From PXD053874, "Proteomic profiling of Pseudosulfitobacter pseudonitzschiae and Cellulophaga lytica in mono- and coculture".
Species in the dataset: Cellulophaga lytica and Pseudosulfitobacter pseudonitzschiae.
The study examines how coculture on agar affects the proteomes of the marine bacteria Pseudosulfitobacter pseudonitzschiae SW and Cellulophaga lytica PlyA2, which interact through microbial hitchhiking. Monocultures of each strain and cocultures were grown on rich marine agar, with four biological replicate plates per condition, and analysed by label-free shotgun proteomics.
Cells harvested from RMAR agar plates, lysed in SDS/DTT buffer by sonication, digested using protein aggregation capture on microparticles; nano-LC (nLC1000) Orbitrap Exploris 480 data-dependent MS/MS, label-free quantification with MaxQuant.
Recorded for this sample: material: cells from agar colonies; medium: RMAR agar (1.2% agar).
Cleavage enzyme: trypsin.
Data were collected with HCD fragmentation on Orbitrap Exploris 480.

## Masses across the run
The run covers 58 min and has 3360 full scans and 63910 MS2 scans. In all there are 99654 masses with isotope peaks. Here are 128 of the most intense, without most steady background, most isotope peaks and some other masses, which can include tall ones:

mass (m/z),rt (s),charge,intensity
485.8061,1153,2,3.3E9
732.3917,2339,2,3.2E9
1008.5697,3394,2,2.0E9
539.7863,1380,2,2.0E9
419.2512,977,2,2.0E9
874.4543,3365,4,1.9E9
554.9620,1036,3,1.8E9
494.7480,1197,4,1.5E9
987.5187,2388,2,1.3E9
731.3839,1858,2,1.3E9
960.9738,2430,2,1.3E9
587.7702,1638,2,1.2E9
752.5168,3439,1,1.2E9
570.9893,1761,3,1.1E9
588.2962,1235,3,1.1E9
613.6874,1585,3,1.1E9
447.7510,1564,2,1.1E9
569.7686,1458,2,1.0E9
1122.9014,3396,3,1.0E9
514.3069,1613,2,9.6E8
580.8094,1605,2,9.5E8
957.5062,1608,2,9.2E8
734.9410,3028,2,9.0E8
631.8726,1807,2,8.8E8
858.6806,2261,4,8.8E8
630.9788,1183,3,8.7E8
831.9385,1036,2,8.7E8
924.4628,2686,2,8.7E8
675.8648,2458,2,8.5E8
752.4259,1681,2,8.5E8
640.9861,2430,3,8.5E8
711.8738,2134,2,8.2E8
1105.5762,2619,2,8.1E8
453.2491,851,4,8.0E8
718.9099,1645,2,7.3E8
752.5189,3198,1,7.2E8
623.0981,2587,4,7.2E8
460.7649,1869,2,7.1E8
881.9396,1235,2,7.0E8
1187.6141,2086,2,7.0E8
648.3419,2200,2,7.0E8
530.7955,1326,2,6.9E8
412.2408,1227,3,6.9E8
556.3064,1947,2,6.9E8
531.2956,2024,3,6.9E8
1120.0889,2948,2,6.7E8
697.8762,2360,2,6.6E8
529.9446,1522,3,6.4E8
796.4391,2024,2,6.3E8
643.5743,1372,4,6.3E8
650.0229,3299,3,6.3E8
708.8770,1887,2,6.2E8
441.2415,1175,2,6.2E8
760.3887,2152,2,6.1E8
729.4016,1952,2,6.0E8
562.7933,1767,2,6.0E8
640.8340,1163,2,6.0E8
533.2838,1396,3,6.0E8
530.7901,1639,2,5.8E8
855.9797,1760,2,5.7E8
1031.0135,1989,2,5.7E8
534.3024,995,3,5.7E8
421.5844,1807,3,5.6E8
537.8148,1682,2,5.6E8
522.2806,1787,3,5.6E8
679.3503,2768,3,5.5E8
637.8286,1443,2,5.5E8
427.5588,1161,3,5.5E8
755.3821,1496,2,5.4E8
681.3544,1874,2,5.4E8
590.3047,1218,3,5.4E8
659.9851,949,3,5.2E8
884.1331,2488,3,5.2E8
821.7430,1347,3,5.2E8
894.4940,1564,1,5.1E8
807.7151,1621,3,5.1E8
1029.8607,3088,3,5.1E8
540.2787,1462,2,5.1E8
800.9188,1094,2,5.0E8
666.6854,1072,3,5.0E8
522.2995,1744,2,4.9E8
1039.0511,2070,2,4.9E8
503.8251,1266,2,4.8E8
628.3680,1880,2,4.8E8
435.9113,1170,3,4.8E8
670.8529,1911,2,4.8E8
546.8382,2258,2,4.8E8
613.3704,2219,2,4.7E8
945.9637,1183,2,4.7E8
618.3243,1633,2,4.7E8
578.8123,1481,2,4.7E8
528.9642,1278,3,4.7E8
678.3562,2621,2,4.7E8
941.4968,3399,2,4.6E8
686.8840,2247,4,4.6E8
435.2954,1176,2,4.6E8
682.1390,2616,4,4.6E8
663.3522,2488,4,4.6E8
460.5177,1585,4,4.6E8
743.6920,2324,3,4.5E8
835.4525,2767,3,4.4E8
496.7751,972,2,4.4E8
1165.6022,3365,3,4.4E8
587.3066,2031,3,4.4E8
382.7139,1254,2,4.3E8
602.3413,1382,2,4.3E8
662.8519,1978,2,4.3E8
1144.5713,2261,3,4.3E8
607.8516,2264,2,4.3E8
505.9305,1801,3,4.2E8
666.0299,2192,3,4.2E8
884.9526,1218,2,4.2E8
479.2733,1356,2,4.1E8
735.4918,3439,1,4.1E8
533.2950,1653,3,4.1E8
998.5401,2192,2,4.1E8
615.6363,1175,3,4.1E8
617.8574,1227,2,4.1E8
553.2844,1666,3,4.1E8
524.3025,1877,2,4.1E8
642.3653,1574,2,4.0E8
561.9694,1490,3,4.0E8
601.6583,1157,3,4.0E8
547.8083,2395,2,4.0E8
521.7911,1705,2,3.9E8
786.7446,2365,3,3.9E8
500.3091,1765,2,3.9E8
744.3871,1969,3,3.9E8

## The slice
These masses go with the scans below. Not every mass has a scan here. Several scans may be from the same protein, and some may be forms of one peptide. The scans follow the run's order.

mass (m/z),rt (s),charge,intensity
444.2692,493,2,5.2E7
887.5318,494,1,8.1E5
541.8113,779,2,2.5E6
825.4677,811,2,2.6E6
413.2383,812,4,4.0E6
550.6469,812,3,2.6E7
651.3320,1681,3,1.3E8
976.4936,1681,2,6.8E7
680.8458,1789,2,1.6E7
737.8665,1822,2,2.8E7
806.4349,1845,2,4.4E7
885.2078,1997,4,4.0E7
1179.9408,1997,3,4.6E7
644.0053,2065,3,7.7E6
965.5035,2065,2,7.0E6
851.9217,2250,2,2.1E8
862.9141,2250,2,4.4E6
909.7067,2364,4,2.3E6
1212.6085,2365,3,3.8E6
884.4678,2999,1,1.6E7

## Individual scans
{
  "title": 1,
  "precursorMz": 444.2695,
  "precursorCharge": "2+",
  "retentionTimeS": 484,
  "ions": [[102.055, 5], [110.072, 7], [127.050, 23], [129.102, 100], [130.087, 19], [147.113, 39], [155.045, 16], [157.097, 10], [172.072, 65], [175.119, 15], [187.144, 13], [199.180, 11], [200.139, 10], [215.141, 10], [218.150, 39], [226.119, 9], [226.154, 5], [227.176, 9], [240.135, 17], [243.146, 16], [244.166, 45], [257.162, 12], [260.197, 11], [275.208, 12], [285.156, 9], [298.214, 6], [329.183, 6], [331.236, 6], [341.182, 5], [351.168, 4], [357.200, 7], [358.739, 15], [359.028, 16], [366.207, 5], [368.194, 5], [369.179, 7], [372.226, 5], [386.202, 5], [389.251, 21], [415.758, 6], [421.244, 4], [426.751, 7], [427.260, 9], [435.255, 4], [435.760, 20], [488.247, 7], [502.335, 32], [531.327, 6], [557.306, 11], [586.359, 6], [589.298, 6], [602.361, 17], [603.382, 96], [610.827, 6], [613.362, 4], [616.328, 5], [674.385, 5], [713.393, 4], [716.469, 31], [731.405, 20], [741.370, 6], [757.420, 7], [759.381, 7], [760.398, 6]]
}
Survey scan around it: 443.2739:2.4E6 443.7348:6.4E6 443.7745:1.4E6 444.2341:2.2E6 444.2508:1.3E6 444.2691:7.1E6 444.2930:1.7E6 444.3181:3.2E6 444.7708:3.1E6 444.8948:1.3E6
Interpretation: GNITINKK
Probability correct: 0.99
Ions assigned: 129.102 [y1-H2O]; 130.087 [y1-NH3]; 147.113 [y1]; 155.045 [b2-NH3]; 172.072 [b2]; 187.144 [int(IT-CO)]; 215.141 [int(IT)]; 243.146 [int(NK)]; 257.162 [a3]; 275.208 [y2]; 285.156 [b3]; 329.183 [int(NIT)]; 358.739 [y6²⁺]; 368.194 [b4-H2O]; 369.179 [b4-NH3]; 372.226 [y3-NH3]; 386.202 [b4]; 389.251 [y3]; 415.758 [y7²⁺]; 435.760 [parent-NH3²⁺]; 502.335 [y4]; 586.359 [y5-NH3]; 603.382 [y5]; 716.469 [y6]

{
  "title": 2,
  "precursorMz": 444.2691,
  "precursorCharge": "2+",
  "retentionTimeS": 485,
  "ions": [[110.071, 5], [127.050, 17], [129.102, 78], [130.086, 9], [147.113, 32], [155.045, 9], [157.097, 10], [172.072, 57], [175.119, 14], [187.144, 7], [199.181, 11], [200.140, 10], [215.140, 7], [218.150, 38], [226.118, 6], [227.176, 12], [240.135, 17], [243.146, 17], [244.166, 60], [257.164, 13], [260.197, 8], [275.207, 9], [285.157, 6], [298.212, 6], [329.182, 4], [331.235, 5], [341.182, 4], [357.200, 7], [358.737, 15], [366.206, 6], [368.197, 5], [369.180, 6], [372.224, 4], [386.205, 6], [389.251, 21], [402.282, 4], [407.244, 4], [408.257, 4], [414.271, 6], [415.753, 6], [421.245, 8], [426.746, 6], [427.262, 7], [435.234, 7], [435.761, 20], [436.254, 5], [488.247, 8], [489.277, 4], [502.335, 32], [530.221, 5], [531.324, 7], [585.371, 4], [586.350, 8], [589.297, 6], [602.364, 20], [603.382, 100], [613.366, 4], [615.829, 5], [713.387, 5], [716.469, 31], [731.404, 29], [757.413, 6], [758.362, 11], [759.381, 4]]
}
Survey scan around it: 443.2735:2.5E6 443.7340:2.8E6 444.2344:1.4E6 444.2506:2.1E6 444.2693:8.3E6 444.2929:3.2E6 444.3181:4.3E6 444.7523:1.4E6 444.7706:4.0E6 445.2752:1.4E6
The same precursor as scan 1 and at about the same time. The peaks in common include that scan's b4, y1, y2, y3, y4, y5, y6 and y6²⁺.
Interpretation: GNITINKK
Probability correct: 0.99
Ions assigned: 129.102 [y1-H2O]; 130.086 [y1-NH3]; 147.113 [y1]; 155.045 [b2-NH3]; 172.072 [b2]; 187.144 [int(IT-CO)]; 215.140 [int(IT)]; 243.146 [int(NK)]; 257.164 [a3]; 275.207 [y2]; 285.157 [b3]; 329.182 [int(NIT)]; 358.737 [y6²⁺]; 368.197 [b4-H2O]; 369.180 [b4-NH3]; 372.224 [y3-NH3]; 386.205 [b4]; 389.251 [y3]; 407.244 [y7-NH3²⁺]; 502.335 [y4]; 585.371 [y5-H2O]; 603.382 [y5]; 716.469 [y6]
Likely also present: GVEAEVKR [z=2] - 157.097 [b2]; 175.119 [y1]; 402.282 [y3]; 531.324 [y4]; 602.364 [y5]; 713.387 [b7]; 731.404 [y6]

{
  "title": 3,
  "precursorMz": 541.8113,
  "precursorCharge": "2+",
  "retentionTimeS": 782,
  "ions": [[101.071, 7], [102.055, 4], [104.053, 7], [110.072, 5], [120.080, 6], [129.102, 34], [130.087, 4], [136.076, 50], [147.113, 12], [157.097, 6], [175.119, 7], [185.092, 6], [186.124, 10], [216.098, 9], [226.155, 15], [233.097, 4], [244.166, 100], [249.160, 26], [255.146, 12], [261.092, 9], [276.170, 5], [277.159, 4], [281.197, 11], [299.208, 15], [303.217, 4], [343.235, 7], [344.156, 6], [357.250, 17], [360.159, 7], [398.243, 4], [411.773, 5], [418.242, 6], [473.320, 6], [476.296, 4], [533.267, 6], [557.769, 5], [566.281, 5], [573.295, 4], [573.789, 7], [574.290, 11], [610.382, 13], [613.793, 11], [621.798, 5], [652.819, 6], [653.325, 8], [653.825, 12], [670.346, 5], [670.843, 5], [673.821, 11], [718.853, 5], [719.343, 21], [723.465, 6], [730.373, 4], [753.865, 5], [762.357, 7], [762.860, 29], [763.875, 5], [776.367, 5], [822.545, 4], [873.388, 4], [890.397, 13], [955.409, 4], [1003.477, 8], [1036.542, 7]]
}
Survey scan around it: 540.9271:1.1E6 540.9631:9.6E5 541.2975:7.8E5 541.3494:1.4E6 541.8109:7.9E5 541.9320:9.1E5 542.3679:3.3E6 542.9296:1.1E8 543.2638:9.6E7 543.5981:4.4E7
Interpretation: MEVIHKIGR
Probability correct: 0.90
Ions assigned: 102.055 [Imm-E]; 104.053 [Imm-M]; 110.072 [Imm-H]; 175.119 [y1]; 233.097 [a2]; 261.092 [b2]; 360.159 [b3]; 411.773 [y7²⁺]; 473.320 [y4]; 476.296 [y8²⁺]; 610.382 [y5]; 723.465 [y6]; 822.545 [y7]

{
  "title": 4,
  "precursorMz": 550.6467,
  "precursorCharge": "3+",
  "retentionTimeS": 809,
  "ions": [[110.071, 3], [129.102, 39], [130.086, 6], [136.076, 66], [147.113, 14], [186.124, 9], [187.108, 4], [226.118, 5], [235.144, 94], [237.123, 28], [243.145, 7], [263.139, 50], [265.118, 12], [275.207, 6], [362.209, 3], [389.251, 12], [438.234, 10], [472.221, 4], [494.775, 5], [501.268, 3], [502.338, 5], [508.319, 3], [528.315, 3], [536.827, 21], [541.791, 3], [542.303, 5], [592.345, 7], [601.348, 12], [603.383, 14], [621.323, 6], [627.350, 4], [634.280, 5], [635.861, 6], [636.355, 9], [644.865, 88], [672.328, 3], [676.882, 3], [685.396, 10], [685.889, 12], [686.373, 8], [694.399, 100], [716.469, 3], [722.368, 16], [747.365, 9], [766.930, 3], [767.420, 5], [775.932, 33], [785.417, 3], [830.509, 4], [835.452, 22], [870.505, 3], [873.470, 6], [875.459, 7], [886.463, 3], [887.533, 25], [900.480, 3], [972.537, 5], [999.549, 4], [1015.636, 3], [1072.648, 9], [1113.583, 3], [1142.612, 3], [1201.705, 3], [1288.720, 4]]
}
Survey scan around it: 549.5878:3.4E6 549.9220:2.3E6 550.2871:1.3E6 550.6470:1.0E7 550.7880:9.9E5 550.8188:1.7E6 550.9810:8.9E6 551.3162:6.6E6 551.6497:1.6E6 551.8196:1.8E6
Compared with scan 1, this peptide measures about 762.39 Da heavier. Recurring here: that scan's y1, y2, y3, y4, y5 and y6.
Interpretation: VYVSEGKGNITINKK
Probability correct: 0.99
Ions assigned: 129.102 [y1-H2O]; 130.086 [y1-NH3]; 136.076 [Imm-Y]; 147.113 [y1]; 186.124 [int(GK)]; 187.108 [int(VS)]; 235.144 [a2]; 243.145 [int(NK)]; 263.139 [b2]; 275.207 [y2]; 362.209 [b3]; 389.251 [y3]; 502.338 [y4]; 508.319 [y9²⁺]; 528.315 [y10-NH3²⁺]; 536.827 [y10²⁺]; 592.345 [y11-H2O²⁺]; 601.348 [y11²⁺]; 603.383 [y5]; 635.861 [y12-H2O²⁺]; 636.355 [y12-NH3²⁺]; 644.865 [y12²⁺]; 685.396 [y13-H2O²⁺]; 685.889 [y13-NH3²⁺]; 694.399 [y13²⁺]; 716.469 [y6]; 766.930 [y14-H2O²⁺]; 767.420 [y14-NH3²⁺]; 775.932 [y14²⁺]; 830.509 [y7]; 870.505 [y8-NH3]; 887.533 [y8]; 1015.636 [y9]; 1072.648 [y10]; 1288.720 [y12]

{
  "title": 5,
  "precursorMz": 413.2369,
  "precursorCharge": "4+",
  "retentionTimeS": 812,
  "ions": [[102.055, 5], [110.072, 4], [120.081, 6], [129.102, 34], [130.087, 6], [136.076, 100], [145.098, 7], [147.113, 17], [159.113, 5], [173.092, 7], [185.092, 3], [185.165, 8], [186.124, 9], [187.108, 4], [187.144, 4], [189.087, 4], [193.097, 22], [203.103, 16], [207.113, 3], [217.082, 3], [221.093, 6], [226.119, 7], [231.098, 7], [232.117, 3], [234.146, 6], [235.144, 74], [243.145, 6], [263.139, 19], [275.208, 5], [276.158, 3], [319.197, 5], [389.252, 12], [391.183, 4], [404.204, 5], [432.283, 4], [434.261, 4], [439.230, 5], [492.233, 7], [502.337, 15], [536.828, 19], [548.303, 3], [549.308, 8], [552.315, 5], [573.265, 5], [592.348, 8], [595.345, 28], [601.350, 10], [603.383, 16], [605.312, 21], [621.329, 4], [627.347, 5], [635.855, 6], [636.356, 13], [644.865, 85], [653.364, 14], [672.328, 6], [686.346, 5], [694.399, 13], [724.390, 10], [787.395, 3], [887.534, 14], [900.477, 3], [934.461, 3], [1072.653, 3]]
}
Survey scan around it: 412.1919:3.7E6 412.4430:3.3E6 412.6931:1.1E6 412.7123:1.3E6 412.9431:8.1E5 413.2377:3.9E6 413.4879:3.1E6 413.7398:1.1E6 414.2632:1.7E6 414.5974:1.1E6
Same neutral mass as scan 4, in a different charge state and at about the same time. The peaks in common include that scan's y4, y5, y8, y10, y10²⁺, y11²⁺, y12²⁺ and y13²⁺.
Interpretation: VYVSEGKGNITINKK
Probability correct: 0.99
Ions assigned: 102.055 [Imm-E]; 129.102 [y1-H2O]; 130.087 [y1-NH3]; 136.076 [Imm-Y]; 147.113 [y1]; 159.113 [int(VS-CO)]; 186.124 [int(GK)]; 187.108 [int(VS)]; 189.087 [int(SE-CO)]; 217.082 [int(SE)]; 235.144 [a2]; 243.145 [int(NK)]; 263.139 [b2]; 275.208 [y2]; 389.252 [y3]; 502.337 [y4]; 536.828 [y10²⁺]; 592.348 [y11-H2O²⁺]; 601.350 [y11²⁺]; 603.383 [y5]; 635.855 [y12-H2O²⁺]; 636.356 [y12-NH3²⁺]; 644.865 [y12²⁺]; 694.399 [y13²⁺]; 887.534 [y8]; 934.461 [b9]; 1072.653 [y10]

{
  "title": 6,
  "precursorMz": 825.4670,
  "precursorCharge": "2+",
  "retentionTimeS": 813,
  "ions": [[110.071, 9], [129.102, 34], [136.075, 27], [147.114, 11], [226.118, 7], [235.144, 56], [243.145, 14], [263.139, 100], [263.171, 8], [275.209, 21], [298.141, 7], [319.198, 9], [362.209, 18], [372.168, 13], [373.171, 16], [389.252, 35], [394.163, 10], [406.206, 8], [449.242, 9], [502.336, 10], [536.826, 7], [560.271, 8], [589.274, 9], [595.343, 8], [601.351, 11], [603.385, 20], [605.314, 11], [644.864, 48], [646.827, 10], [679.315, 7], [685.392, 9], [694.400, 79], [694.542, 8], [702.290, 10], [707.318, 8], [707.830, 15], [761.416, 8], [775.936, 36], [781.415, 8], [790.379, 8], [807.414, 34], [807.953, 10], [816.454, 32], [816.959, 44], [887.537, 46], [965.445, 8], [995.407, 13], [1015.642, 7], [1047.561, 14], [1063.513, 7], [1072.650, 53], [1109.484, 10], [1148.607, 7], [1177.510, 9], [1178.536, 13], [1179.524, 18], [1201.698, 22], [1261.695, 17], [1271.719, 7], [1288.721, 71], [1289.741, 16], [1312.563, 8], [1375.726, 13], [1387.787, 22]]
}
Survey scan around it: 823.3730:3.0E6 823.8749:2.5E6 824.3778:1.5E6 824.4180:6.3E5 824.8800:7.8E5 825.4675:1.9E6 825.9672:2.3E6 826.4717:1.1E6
The same neutral mass as scan 5, in a different charge state and at about the same time. The peaks in common include that scan's y4, y5, y8, y10, y10²⁺, y11²⁺, y12²⁺ and y13²⁺.
Interpretation: VYVSEGKGNITINKK
Probability correct: 0.99
Ions assigned: 129.102 [y1-H2O]; 136.075 [Imm-Y]; 147.114 [y1]; 235.144 [a2]; 243.145 [int(NK)]; 263.139 [b2]; 275.209 [y2]; 362.209 [b3]; 373.171 [int(VSEG)]; 389.252 [y3]; 449.242 [b4]; 502.336 [y4]; 536.826 [y10²⁺]; 560.271 [b5-H2O]; 601.351 [y11²⁺]; 603.385 [y5]; 644.864 [y12²⁺]; 685.392 [y13-H2O²⁺]; 694.400 [y13²⁺]; 775.936 [y14²⁺]; 816.454 [parent-H2O²⁺]; 816.959 [parent-NH3²⁺]; 887.537 [y8]; 1015.642 [y9]; 1047.561 [b10]; 1072.650 [y10]; 1148.607 [b11]; 1201.698 [y11]; 1261.695 [b12]; 1271.719 [y12-NH3]; 1288.721 [y12]; 1375.726 [b13]; 1387.787 [y13]

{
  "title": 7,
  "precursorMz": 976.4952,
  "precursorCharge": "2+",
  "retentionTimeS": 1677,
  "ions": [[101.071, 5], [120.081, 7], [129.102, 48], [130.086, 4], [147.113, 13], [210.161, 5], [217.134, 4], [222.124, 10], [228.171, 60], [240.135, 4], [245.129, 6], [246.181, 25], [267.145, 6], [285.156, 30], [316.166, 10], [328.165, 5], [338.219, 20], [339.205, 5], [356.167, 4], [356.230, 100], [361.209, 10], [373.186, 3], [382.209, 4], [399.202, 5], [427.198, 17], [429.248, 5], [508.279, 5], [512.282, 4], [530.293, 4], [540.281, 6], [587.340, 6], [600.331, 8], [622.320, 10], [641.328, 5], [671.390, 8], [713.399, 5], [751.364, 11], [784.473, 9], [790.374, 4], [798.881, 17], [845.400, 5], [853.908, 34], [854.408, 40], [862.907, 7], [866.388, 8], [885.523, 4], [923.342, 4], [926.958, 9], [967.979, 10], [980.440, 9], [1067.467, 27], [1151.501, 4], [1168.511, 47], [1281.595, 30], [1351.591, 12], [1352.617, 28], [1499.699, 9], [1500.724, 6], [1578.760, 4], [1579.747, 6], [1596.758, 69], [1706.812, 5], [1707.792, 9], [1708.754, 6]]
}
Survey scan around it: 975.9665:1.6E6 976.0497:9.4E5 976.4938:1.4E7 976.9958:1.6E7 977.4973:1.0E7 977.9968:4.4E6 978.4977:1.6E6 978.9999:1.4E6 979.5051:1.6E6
Interpretation: VKQPFALTSNDENFDVK
Probability correct: 0.99
Ions assigned: 101.071 [Imm-Q]; 120.081 [Imm-F]; 129.102 [y1-H2O]; 130.086 [y1-NH3]; 147.113 [y1]; 210.161 [b2-H2O]; 217.134 [int(PF-CO)]; 228.171 [b2]; 245.129 [int(PF)]; 246.181 [y2]; 316.166 [int(PFA)]; 338.219 [b3-H2O]; 339.205 [b3-NH3]; 356.230 [b3]; 361.209 [y3]; 373.186 [int(QPF)]; 429.248 [int(PFAL)]; 508.279 [y4]; 622.320 [y5]; 671.390 [b6]; 751.364 [y6]; 784.473 [b7]; 790.374 [y14-NH3²⁺]; 798.881 [y14²⁺]; 845.400 [b15-NH3²⁺]; 853.908 [b15²⁺]; 854.408 [y15-NH3²⁺]; 862.907 [y15²⁺]; 866.388 [y7]; 885.523 [b8]; 926.958 [y16²⁺]; 967.979 [parent-NH3²⁺]; 980.440 [y8]; 1067.467 [y9]; 1168.511 [y10]; 1281.595 [y11]; 1499.699 [y13]; 1578.760 [y14-H2O]; 1579.747 [y14-NH3]; 1596.758 [y14]; 1706.812 [b15]; 1707.792 [y15-NH3]

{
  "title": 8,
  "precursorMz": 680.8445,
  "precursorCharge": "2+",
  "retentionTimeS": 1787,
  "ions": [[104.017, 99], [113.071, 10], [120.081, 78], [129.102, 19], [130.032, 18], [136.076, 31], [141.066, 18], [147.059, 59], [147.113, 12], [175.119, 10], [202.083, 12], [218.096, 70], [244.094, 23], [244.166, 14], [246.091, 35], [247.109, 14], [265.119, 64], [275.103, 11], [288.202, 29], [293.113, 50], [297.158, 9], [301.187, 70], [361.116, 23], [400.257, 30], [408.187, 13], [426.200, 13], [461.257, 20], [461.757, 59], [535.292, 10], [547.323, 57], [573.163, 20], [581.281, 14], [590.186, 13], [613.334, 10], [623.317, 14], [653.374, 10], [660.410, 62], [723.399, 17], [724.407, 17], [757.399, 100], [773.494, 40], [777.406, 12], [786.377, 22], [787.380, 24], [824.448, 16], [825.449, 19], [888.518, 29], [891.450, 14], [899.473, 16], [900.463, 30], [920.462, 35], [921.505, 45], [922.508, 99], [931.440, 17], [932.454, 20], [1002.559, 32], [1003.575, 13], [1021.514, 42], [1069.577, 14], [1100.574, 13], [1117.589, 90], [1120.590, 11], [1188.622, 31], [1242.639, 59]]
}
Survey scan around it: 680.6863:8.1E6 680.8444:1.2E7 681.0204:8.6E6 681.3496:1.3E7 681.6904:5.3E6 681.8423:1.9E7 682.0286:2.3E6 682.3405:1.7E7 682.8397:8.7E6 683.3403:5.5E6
Interpretation: EYFPTATLQYK
Probability correct: 0.85
Ions assigned: 120.081 [Imm-F]; 129.102 [y1-H2O]; 136.076 [Imm-Y]; 147.113 [y1]; 265.119 [a2]; 275.103 [b2-H2O]; 293.113 [b2]; 461.257 [y8²⁺]; 723.399 [y6]; 824.448 [y7]; 921.505 [y8]

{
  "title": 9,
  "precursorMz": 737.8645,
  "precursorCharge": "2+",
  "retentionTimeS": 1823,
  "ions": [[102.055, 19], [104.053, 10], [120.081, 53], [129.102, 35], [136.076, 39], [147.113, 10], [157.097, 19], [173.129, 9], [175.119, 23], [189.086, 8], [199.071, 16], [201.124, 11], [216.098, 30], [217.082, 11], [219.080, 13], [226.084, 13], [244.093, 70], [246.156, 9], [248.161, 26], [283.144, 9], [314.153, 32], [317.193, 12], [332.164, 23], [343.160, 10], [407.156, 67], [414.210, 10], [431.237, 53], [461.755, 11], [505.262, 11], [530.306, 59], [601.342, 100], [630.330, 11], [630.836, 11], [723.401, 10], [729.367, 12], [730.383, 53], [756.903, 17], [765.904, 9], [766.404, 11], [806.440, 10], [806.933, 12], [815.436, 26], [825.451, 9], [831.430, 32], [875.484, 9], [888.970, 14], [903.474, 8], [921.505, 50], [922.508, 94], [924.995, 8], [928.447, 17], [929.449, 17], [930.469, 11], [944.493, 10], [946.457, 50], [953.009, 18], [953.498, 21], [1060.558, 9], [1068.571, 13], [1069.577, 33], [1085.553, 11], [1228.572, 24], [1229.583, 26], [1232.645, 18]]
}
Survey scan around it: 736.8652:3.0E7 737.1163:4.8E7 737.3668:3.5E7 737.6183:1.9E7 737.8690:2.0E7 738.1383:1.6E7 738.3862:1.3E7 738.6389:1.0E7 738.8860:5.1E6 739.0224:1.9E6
Against scan 8, this peptide measures about 114.04 Da heavier. Shared peaks include scan 8's y1, y6 and y8. Shifted by that mass: scan 8's b2 to 407.156 (b3 here).
Interpretation: NEYFPTATLQYK
Probability correct: 0.75
Ions assigned: 102.055 [Imm-E]; 120.081 [Imm-F]; 129.102 [y1-H2O]; 136.076 [Imm-Y]; 147.113 [y1]; 216.098 [a2]; 226.084 [b2-H2O]; 244.093 [b2]; 407.156 [b3]; 723.401 [y6]; 806.440 [y7-H2O]; 921.505 [y8]; 1068.571 [y9]

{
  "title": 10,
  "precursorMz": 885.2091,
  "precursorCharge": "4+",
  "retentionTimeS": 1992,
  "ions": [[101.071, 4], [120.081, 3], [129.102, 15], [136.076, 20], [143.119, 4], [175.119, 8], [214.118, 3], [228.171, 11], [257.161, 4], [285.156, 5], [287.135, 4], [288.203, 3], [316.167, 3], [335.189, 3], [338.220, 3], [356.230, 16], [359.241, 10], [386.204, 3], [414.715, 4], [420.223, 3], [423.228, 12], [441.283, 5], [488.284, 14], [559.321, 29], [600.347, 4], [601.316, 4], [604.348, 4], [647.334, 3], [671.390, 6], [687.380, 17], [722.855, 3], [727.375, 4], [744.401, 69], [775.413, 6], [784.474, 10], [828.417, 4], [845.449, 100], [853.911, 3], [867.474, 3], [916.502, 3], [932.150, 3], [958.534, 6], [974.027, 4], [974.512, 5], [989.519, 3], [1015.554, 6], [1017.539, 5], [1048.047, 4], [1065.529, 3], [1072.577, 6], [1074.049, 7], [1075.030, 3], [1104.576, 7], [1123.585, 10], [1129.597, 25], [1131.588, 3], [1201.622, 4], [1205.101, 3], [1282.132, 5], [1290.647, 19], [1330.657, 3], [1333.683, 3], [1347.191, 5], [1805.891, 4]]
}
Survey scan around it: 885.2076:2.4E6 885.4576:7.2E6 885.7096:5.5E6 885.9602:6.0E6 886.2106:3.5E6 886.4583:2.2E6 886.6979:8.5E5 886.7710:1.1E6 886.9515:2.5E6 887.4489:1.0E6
Against scan 7, the neutral mass is about 1585.83 Da heavier. Shared peaks include scan 7's b2, b3, b6, b7 and b15²⁺.
Interpretation: VKQPFALTSNDENFDVKVNVYGGGITGQAEAIR
Probability correct: 0.95
Not ruled out: KVQPFALTSNDENFDVKVNVYGGGITGQAEAIR, probability 0.05
Ions assigned (first sequence): 101.071 [Imm-Q]; 120.081 [Imm-F]; 136.076 [Imm-Y]; 175.119 [y1]; 214.118 [int(VN)]; 228.171 [b2]; 257.161 [int(KQ)]; 285.156 [int(GGGI)]; 287.135 [int(TGQ)]; 288.203 [y2]; 316.167 [int(PFA)]; 335.189 [y6-H2O²⁺]; 338.220 [b3-H2O]; 356.230 [b3]; 359.241 [y3]; 414.715 [y8-NH3²⁺]; 423.228 [y8²⁺]; 441.283 [int(VKVN)]; 488.284 [y4]; 559.321 [y5]; 600.347 [b5]; 601.316 [b11²⁺]; 671.390 [b6]; 687.380 [y6]; 722.855 [b13²⁺]; 727.375 [y7-NH3]; 744.401 [y7]; 784.474 [b7]; 828.417 [y8-NH3]; 845.449 [y8]; 853.911 [b15²⁺]; 916.502 [y18²⁺]; 932.150 [b26³⁺]; 958.534 [y9]; 974.027 [y19²⁺]; 1015.554 [y10]; 1065.529 [b19-NH3²⁺]; 1072.577 [y11]; 1074.049 [b19²⁺]; 1104.576 [y21²⁺]; 1123.585 [b20²⁺]; 1129.597 [y12]; 1201.622 [b11]; 1205.101 [b21²⁺]; 1282.132 [b24-NH3²⁺]; 1290.647 [b24²⁺]; 1330.657 [b12]; 1347.191 [b25²⁺]

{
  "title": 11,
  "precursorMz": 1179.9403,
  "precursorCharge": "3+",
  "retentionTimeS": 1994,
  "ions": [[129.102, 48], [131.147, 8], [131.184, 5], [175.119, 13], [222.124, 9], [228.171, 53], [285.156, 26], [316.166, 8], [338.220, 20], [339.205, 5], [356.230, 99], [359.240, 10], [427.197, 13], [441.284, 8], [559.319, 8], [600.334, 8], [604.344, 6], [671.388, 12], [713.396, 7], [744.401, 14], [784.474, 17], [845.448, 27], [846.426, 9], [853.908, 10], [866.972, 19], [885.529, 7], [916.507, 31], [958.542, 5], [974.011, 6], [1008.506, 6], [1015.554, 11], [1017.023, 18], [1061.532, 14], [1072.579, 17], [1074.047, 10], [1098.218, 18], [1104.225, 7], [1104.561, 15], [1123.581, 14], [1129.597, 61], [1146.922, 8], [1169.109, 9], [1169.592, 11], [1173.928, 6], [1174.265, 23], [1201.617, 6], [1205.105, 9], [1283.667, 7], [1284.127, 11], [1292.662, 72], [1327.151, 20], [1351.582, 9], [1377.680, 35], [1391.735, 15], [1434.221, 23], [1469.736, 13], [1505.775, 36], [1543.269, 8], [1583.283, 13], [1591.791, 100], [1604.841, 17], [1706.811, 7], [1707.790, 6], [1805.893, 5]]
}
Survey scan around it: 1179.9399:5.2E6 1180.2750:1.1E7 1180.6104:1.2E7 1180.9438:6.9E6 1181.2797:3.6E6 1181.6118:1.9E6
The same neutral mass as scan 10, in a different charge state and at about the same time. The peaks in common include scan 10's y7, y8, y9, y10, y11, y12, y18²⁺ and y19²⁺.
Interpretation: VKQPFALTSNDENFDVKVNVYGGGITGQAEAIR
Probability correct: 0.99
Ions assigned: 175.119 [y1]; 228.171 [b2]; 285.156 [int(GGGI)]; 316.166 [int(PFA)]; 338.220 [b3-H2O]; 339.205 [b3-NH3]; 356.230 [b3]; 359.240 [y3]; 441.284 [int(VKVN)]; 559.319 [y5]; 671.388 [b6]; 744.401 [y7]; 784.474 [b7]; 845.448 [y8]; 853.908 [b15²⁺]; 866.972 [y17²⁺]; 885.529 [b8]; 916.507 [y18²⁺]; 958.542 [y9]; 974.011 [y19²⁺]; 1008.506 [b18-NH3²⁺]; 1015.554 [y10]; 1017.023 [b18²⁺]; 1061.532 [y30³⁺]; 1072.579 [y11]; 1074.047 [b19²⁺]; 1104.225 [y31³⁺]; 1104.561 [y31³⁺ M+1]; 1123.581 [b20²⁺]; 1129.597 [y12]; 1146.922 [y32³⁺]; 1169.109 [y22²⁺]; 1173.928 [parent-H2O³⁺]; 1174.265 [parent-NH3³⁺]; 1201.617 [b11]; 1205.105 [b21²⁺]; 1292.662 [y13]; 1327.151 [y25²⁺]; 1377.680 [y26²⁺]; 1391.735 [y14]; 1434.221 [y27²⁺]; 1469.736 [y28²⁺]; 1505.775 [y15]; 1543.269 [y29²⁺]; 1583.283 [y30-NH3²⁺]; 1591.791 [b14]; 1604.841 [y16]; 1706.811 [b15]; 1805.893 [b16]

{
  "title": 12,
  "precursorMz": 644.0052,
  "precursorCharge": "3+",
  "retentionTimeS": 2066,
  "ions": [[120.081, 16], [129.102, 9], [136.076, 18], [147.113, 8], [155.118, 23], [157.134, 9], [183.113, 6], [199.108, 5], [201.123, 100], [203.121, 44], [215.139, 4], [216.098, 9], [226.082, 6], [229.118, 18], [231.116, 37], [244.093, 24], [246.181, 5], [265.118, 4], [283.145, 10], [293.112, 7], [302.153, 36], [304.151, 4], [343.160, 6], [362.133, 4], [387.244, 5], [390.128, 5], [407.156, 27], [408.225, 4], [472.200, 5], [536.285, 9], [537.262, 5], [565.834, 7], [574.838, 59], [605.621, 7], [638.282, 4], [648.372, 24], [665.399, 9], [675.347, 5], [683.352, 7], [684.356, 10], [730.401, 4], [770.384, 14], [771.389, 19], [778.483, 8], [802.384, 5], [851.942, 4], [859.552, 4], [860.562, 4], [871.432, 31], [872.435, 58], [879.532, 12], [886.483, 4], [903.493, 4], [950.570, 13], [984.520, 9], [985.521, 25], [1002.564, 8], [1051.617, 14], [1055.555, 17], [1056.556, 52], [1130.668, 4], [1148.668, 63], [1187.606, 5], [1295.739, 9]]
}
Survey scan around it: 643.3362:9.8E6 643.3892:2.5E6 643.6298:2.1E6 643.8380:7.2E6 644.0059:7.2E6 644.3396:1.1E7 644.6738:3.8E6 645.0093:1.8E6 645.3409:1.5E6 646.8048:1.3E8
Interpretation: DLNEYFPTATLQYKVK
Probability correct: 0.99
Ions assigned: 120.081 [Imm-F]; 129.102 [y1-H2O]; 136.076 [Imm-Y]; 147.113 [y1]; 199.108 [int(PT)]; 201.123 [a2]; 215.139 [int(TL)]; 216.098 [int(NE-CO)]; 226.082 [int(NE-H2O)]; 229.118 [b2]; 244.093 [int(NE)]; 246.181 [y2]; 265.118 [int(EY-CO)]; 293.112 [int(EY)]; 343.160 [b3]; 407.156 [int(NEY)]; 472.200 [b4]; 565.834 [y10-H2O²⁺]; 574.838 [y10²⁺]; 648.372 [y11²⁺]; 665.399 [y5]; 778.483 [y6]; 879.532 [y7]; 950.570 [y8]; 1051.617 [y9]; 1148.668 [y10]; 1295.739 [y11]

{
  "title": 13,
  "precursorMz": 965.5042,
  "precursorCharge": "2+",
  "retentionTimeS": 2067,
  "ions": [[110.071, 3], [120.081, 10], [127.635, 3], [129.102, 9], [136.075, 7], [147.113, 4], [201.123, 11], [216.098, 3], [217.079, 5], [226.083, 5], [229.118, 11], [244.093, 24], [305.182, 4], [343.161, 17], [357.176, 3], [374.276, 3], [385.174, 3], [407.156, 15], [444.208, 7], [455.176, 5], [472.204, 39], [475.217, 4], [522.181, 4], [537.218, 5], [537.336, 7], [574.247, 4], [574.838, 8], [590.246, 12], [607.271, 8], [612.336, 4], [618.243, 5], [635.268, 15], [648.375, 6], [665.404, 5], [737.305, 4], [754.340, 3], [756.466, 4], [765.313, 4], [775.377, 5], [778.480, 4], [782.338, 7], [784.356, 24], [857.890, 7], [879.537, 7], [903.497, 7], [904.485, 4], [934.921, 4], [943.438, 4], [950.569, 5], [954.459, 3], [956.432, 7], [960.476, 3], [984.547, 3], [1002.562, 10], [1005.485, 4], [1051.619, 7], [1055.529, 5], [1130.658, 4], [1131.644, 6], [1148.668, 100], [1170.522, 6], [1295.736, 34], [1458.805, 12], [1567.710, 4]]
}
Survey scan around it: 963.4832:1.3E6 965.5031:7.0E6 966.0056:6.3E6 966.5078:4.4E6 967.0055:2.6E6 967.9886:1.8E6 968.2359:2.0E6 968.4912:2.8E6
The same neutral mass as scan 12, at another charge and at about the same time. Recurring here: scan 12's y6, y7, y8, y9, y10, y10²⁺, y11 and y11²⁺.
Interpretation: DLNEYFPTATLQYKVK
Probability correct: 0.99
Ions assigned: 120.081 [Imm-F]; 129.102 [y1-H2O]; 136.075 [Imm-Y]; 147.113 [y1]; 201.123 [a2]; 216.098 [int(NE-CO)]; 226.083 [int(NE-H2O)]; 229.118 [b2]; 244.093 [int(NE)]; 343.161 [b3]; 357.176 [int(LNE)]; 374.276 [y3]; 407.156 [int(NEY)]; 444.208 [a4]; 455.176 [b4-NH3]; 472.204 [b4]; 537.336 [y4]; 574.838 [y10²⁺]; 607.271 [a5]; 612.336 [int(PTATLQ)]; 618.243 [b5-NH3]; 635.268 [b5]; 648.375 [y11²⁺]; 665.404 [y5]; 754.340 [a6]; 765.313 [b6-NH3]; 778.480 [y6]; 782.338 [b6]; 879.537 [y7]; 950.569 [y8]; 1051.619 [y9]; 1130.658 [y10-H2O]; 1131.644 [y10-NH3]; 1148.668 [y10]; 1295.736 [y11]; 1458.805 [y12]

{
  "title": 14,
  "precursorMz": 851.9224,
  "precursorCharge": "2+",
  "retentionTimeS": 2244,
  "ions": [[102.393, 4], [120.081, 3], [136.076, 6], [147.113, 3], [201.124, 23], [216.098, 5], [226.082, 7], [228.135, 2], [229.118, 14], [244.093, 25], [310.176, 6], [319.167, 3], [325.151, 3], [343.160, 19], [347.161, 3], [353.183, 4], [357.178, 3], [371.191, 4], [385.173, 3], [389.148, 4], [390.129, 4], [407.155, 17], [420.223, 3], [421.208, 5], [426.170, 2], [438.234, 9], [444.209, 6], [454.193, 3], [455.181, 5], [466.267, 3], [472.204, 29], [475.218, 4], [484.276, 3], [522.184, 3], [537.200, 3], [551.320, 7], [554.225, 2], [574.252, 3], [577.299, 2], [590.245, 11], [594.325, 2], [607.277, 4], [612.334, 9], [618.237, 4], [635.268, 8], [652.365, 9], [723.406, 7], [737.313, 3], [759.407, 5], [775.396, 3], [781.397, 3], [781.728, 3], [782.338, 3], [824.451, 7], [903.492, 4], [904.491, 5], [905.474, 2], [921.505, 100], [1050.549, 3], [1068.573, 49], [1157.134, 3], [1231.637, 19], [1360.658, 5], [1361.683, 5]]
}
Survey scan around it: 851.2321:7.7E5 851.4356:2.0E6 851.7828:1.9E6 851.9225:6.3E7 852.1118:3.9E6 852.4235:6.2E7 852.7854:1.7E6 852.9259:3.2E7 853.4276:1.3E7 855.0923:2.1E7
Relative to scan 12, this peptide measures about 227.16 Da lighter. Recurring here: scan 12's b2, b3, b4 and y1. Shifted by that mass: that scan's y5 to 438.234 (y3 here), y6 to 551.320 (y4 here), y7 to 652.365 (y5 here), y8 to 723.406 (y6 here), y9 to 824.451 (y7 here).
Interpretation: DLNEYFPTATLQYK
Probability correct: 0.99
Ions assigned: 120.081 [Imm-F]; 136.076 [Imm-Y]; 147.113 [y1]; 201.124 [a2]; 216.098 [int(NE-CO)]; 226.082 [int(NE-H2O)]; 228.135 [int(LN)]; 229.118 [b2]; 244.093 [int(NE)]; 310.176 [y2]; 325.151 [b3-H2O]; 343.160 [b3]; 357.178 [int(LNE)]; 371.191 [int(PTAT)]; 389.148 [int(NEY-H2O)]; 407.155 [int(NEY)]; 420.223 [y3-H2O]; 421.208 [y3-NH3]; 438.234 [y3]; 444.209 [a4]; 454.193 [b4-H2O]; 455.181 [b4-NH3]; 472.204 [b4]; 484.276 [int(PTATL)]; 551.320 [y4]; 554.225 [int(NEYF)]; 607.277 [a5]; 612.334 [int(PTATLQ)]; 618.237 [b5-NH3]; 635.268 [b5]; 652.365 [y5]; 723.406 [y6]; 782.338 [b6]; 824.451 [y7]; 903.492 [y8-H2O]; 921.505 [y8]; 1068.573 [y9]; 1231.637 [y10]

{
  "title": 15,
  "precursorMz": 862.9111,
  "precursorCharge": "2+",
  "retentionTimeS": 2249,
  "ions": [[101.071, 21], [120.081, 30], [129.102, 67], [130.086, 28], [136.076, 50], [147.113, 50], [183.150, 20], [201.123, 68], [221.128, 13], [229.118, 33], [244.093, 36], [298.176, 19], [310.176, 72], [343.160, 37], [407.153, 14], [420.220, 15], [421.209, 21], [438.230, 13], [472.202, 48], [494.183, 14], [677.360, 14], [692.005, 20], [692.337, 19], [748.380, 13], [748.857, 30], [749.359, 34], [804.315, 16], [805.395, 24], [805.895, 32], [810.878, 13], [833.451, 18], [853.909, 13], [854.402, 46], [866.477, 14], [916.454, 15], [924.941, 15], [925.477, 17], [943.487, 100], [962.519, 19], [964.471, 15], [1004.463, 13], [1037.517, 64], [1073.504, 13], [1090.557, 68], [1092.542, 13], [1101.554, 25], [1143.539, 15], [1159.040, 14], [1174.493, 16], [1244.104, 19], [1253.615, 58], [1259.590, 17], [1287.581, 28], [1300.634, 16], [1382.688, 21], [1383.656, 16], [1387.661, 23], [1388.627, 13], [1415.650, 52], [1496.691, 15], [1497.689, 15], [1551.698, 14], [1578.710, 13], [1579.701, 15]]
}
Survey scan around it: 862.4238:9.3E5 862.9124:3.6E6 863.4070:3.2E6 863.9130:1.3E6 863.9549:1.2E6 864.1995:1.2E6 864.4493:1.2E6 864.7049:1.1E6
Interpretation: none found

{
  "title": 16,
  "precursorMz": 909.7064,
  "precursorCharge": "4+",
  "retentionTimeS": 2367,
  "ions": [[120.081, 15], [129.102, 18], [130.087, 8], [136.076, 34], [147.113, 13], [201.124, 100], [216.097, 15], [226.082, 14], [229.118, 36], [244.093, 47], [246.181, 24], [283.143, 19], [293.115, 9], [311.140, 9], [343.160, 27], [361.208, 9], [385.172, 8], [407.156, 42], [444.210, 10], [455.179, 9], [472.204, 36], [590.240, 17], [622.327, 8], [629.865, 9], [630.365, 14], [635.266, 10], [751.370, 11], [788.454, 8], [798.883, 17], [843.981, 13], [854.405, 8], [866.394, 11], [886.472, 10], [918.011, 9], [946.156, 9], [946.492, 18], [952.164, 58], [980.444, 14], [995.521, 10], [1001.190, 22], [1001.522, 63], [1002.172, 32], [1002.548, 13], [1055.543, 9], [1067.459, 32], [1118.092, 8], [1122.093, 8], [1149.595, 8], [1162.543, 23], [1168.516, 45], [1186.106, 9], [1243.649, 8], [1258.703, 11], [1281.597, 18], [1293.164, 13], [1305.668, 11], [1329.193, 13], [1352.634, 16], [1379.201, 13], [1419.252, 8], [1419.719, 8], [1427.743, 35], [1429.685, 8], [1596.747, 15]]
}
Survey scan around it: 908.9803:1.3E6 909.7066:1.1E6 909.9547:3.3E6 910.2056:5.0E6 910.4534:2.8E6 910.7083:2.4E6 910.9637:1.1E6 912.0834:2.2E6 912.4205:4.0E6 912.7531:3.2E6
Compared with scan 7, this peptide measures about 1683.82 Da heavier. Recurring here: scan 7's y5, y6, y7, y9, y10, y11, y14 and y14²⁺.
Interpretation: DLNEYFPTATLQYKVKQPFALTSNDENFDVK
Probability correct: 0.99
Ions assigned: 120.081 [Imm-F]; 129.102 [y1-H2O]; 130.087 [y1-NH3]; 136.076 [Imm-Y]; 147.113 [y1]; 201.124 [a2]; 216.097 [int(NE-CO)]; 226.082 [int(NE-H2O)]; 229.118 [b2]; 244.093 [int(NE)]; 246.181 [y2]; 283.143 [int(YF-CO)]; 293.115 [int(EY)]; 311.140 [int(YF)]; 343.160 [b3]; 361.208 [y3]; 407.156 [int(NEY)]; 444.210 [a4]; 455.179 [b4-NH3]; 472.204 [b4]; 622.327 [y5]; 635.266 [b5]; 751.370 [y6]; 798.883 [y14²⁺]; 854.405 [y15-NH3²⁺]; 866.394 [y7]; 952.164 [y25³⁺]; 980.444 [b8]; 1001.190 [y26³⁺]; 1001.522 [y26³⁺ M+1]; 1055.543 [y27³⁺]; 1067.459 [y9]; 1122.093 [y19²⁺]; 1168.516 [y10]; 1186.106 [y20²⁺]; 1281.597 [y11]; 1293.164 [y22²⁺]; 1352.634 [y12]; 1379.201 [y24²⁺]; 1427.743 [y25²⁺]; 1596.747 [y14]

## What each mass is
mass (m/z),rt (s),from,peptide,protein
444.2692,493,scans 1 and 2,GNITINKK,rpsI
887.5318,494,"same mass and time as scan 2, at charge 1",GNITINKK,rpsI
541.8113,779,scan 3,MEVIHKIGR,rpsI
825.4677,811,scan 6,VYVSEGKGNITINKK,rpsI
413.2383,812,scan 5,VYVSEGKGNITINKK,rpsI
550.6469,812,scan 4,VYVSEGKGNITINKK,rpsI
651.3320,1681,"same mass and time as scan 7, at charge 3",VKQPFALTSNDENFDVK,rpsI
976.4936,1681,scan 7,VKQPFALTSNDENFDVK,rpsI
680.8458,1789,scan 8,EYFPTATLQYK,rpsI
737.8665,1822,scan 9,NEYFPTATLQYK (uncertain),"rpsI, if the peptide is right"
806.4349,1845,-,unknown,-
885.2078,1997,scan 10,VKQPFALTSNDENFDVKVNVYGGGITGQAEAIR,rpsI
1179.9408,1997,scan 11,VKQPFALTSNDENFDVKVNVYGGGITGQAEAIR,rpsI
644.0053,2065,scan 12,DLNEYFPTATLQYKVK,rpsI
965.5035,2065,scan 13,DLNEYFPTATLQYKVK,rpsI
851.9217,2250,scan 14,DLNEYFPTATLQYK,rpsI
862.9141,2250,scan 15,unknown,-
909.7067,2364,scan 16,DLNEYFPTATLQYKVKQPFALTSNDENFDVK,rpsI
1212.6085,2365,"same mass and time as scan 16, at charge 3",DLNEYFPTATLQYKVKQPFALTSNDENFDVK,rpsI
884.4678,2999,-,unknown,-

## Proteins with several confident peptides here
- Scans 1, 2, 3, 4, 5, 6, 7, 8, 10, 11, 12, 13, 14 and 16: 9 peptides of Small ribosomal subunit protein uS9 (rpsI, F0RC29). These scans cover residues 1-9 and 17-78 of its 128 residues. Scan 9 may belong here too.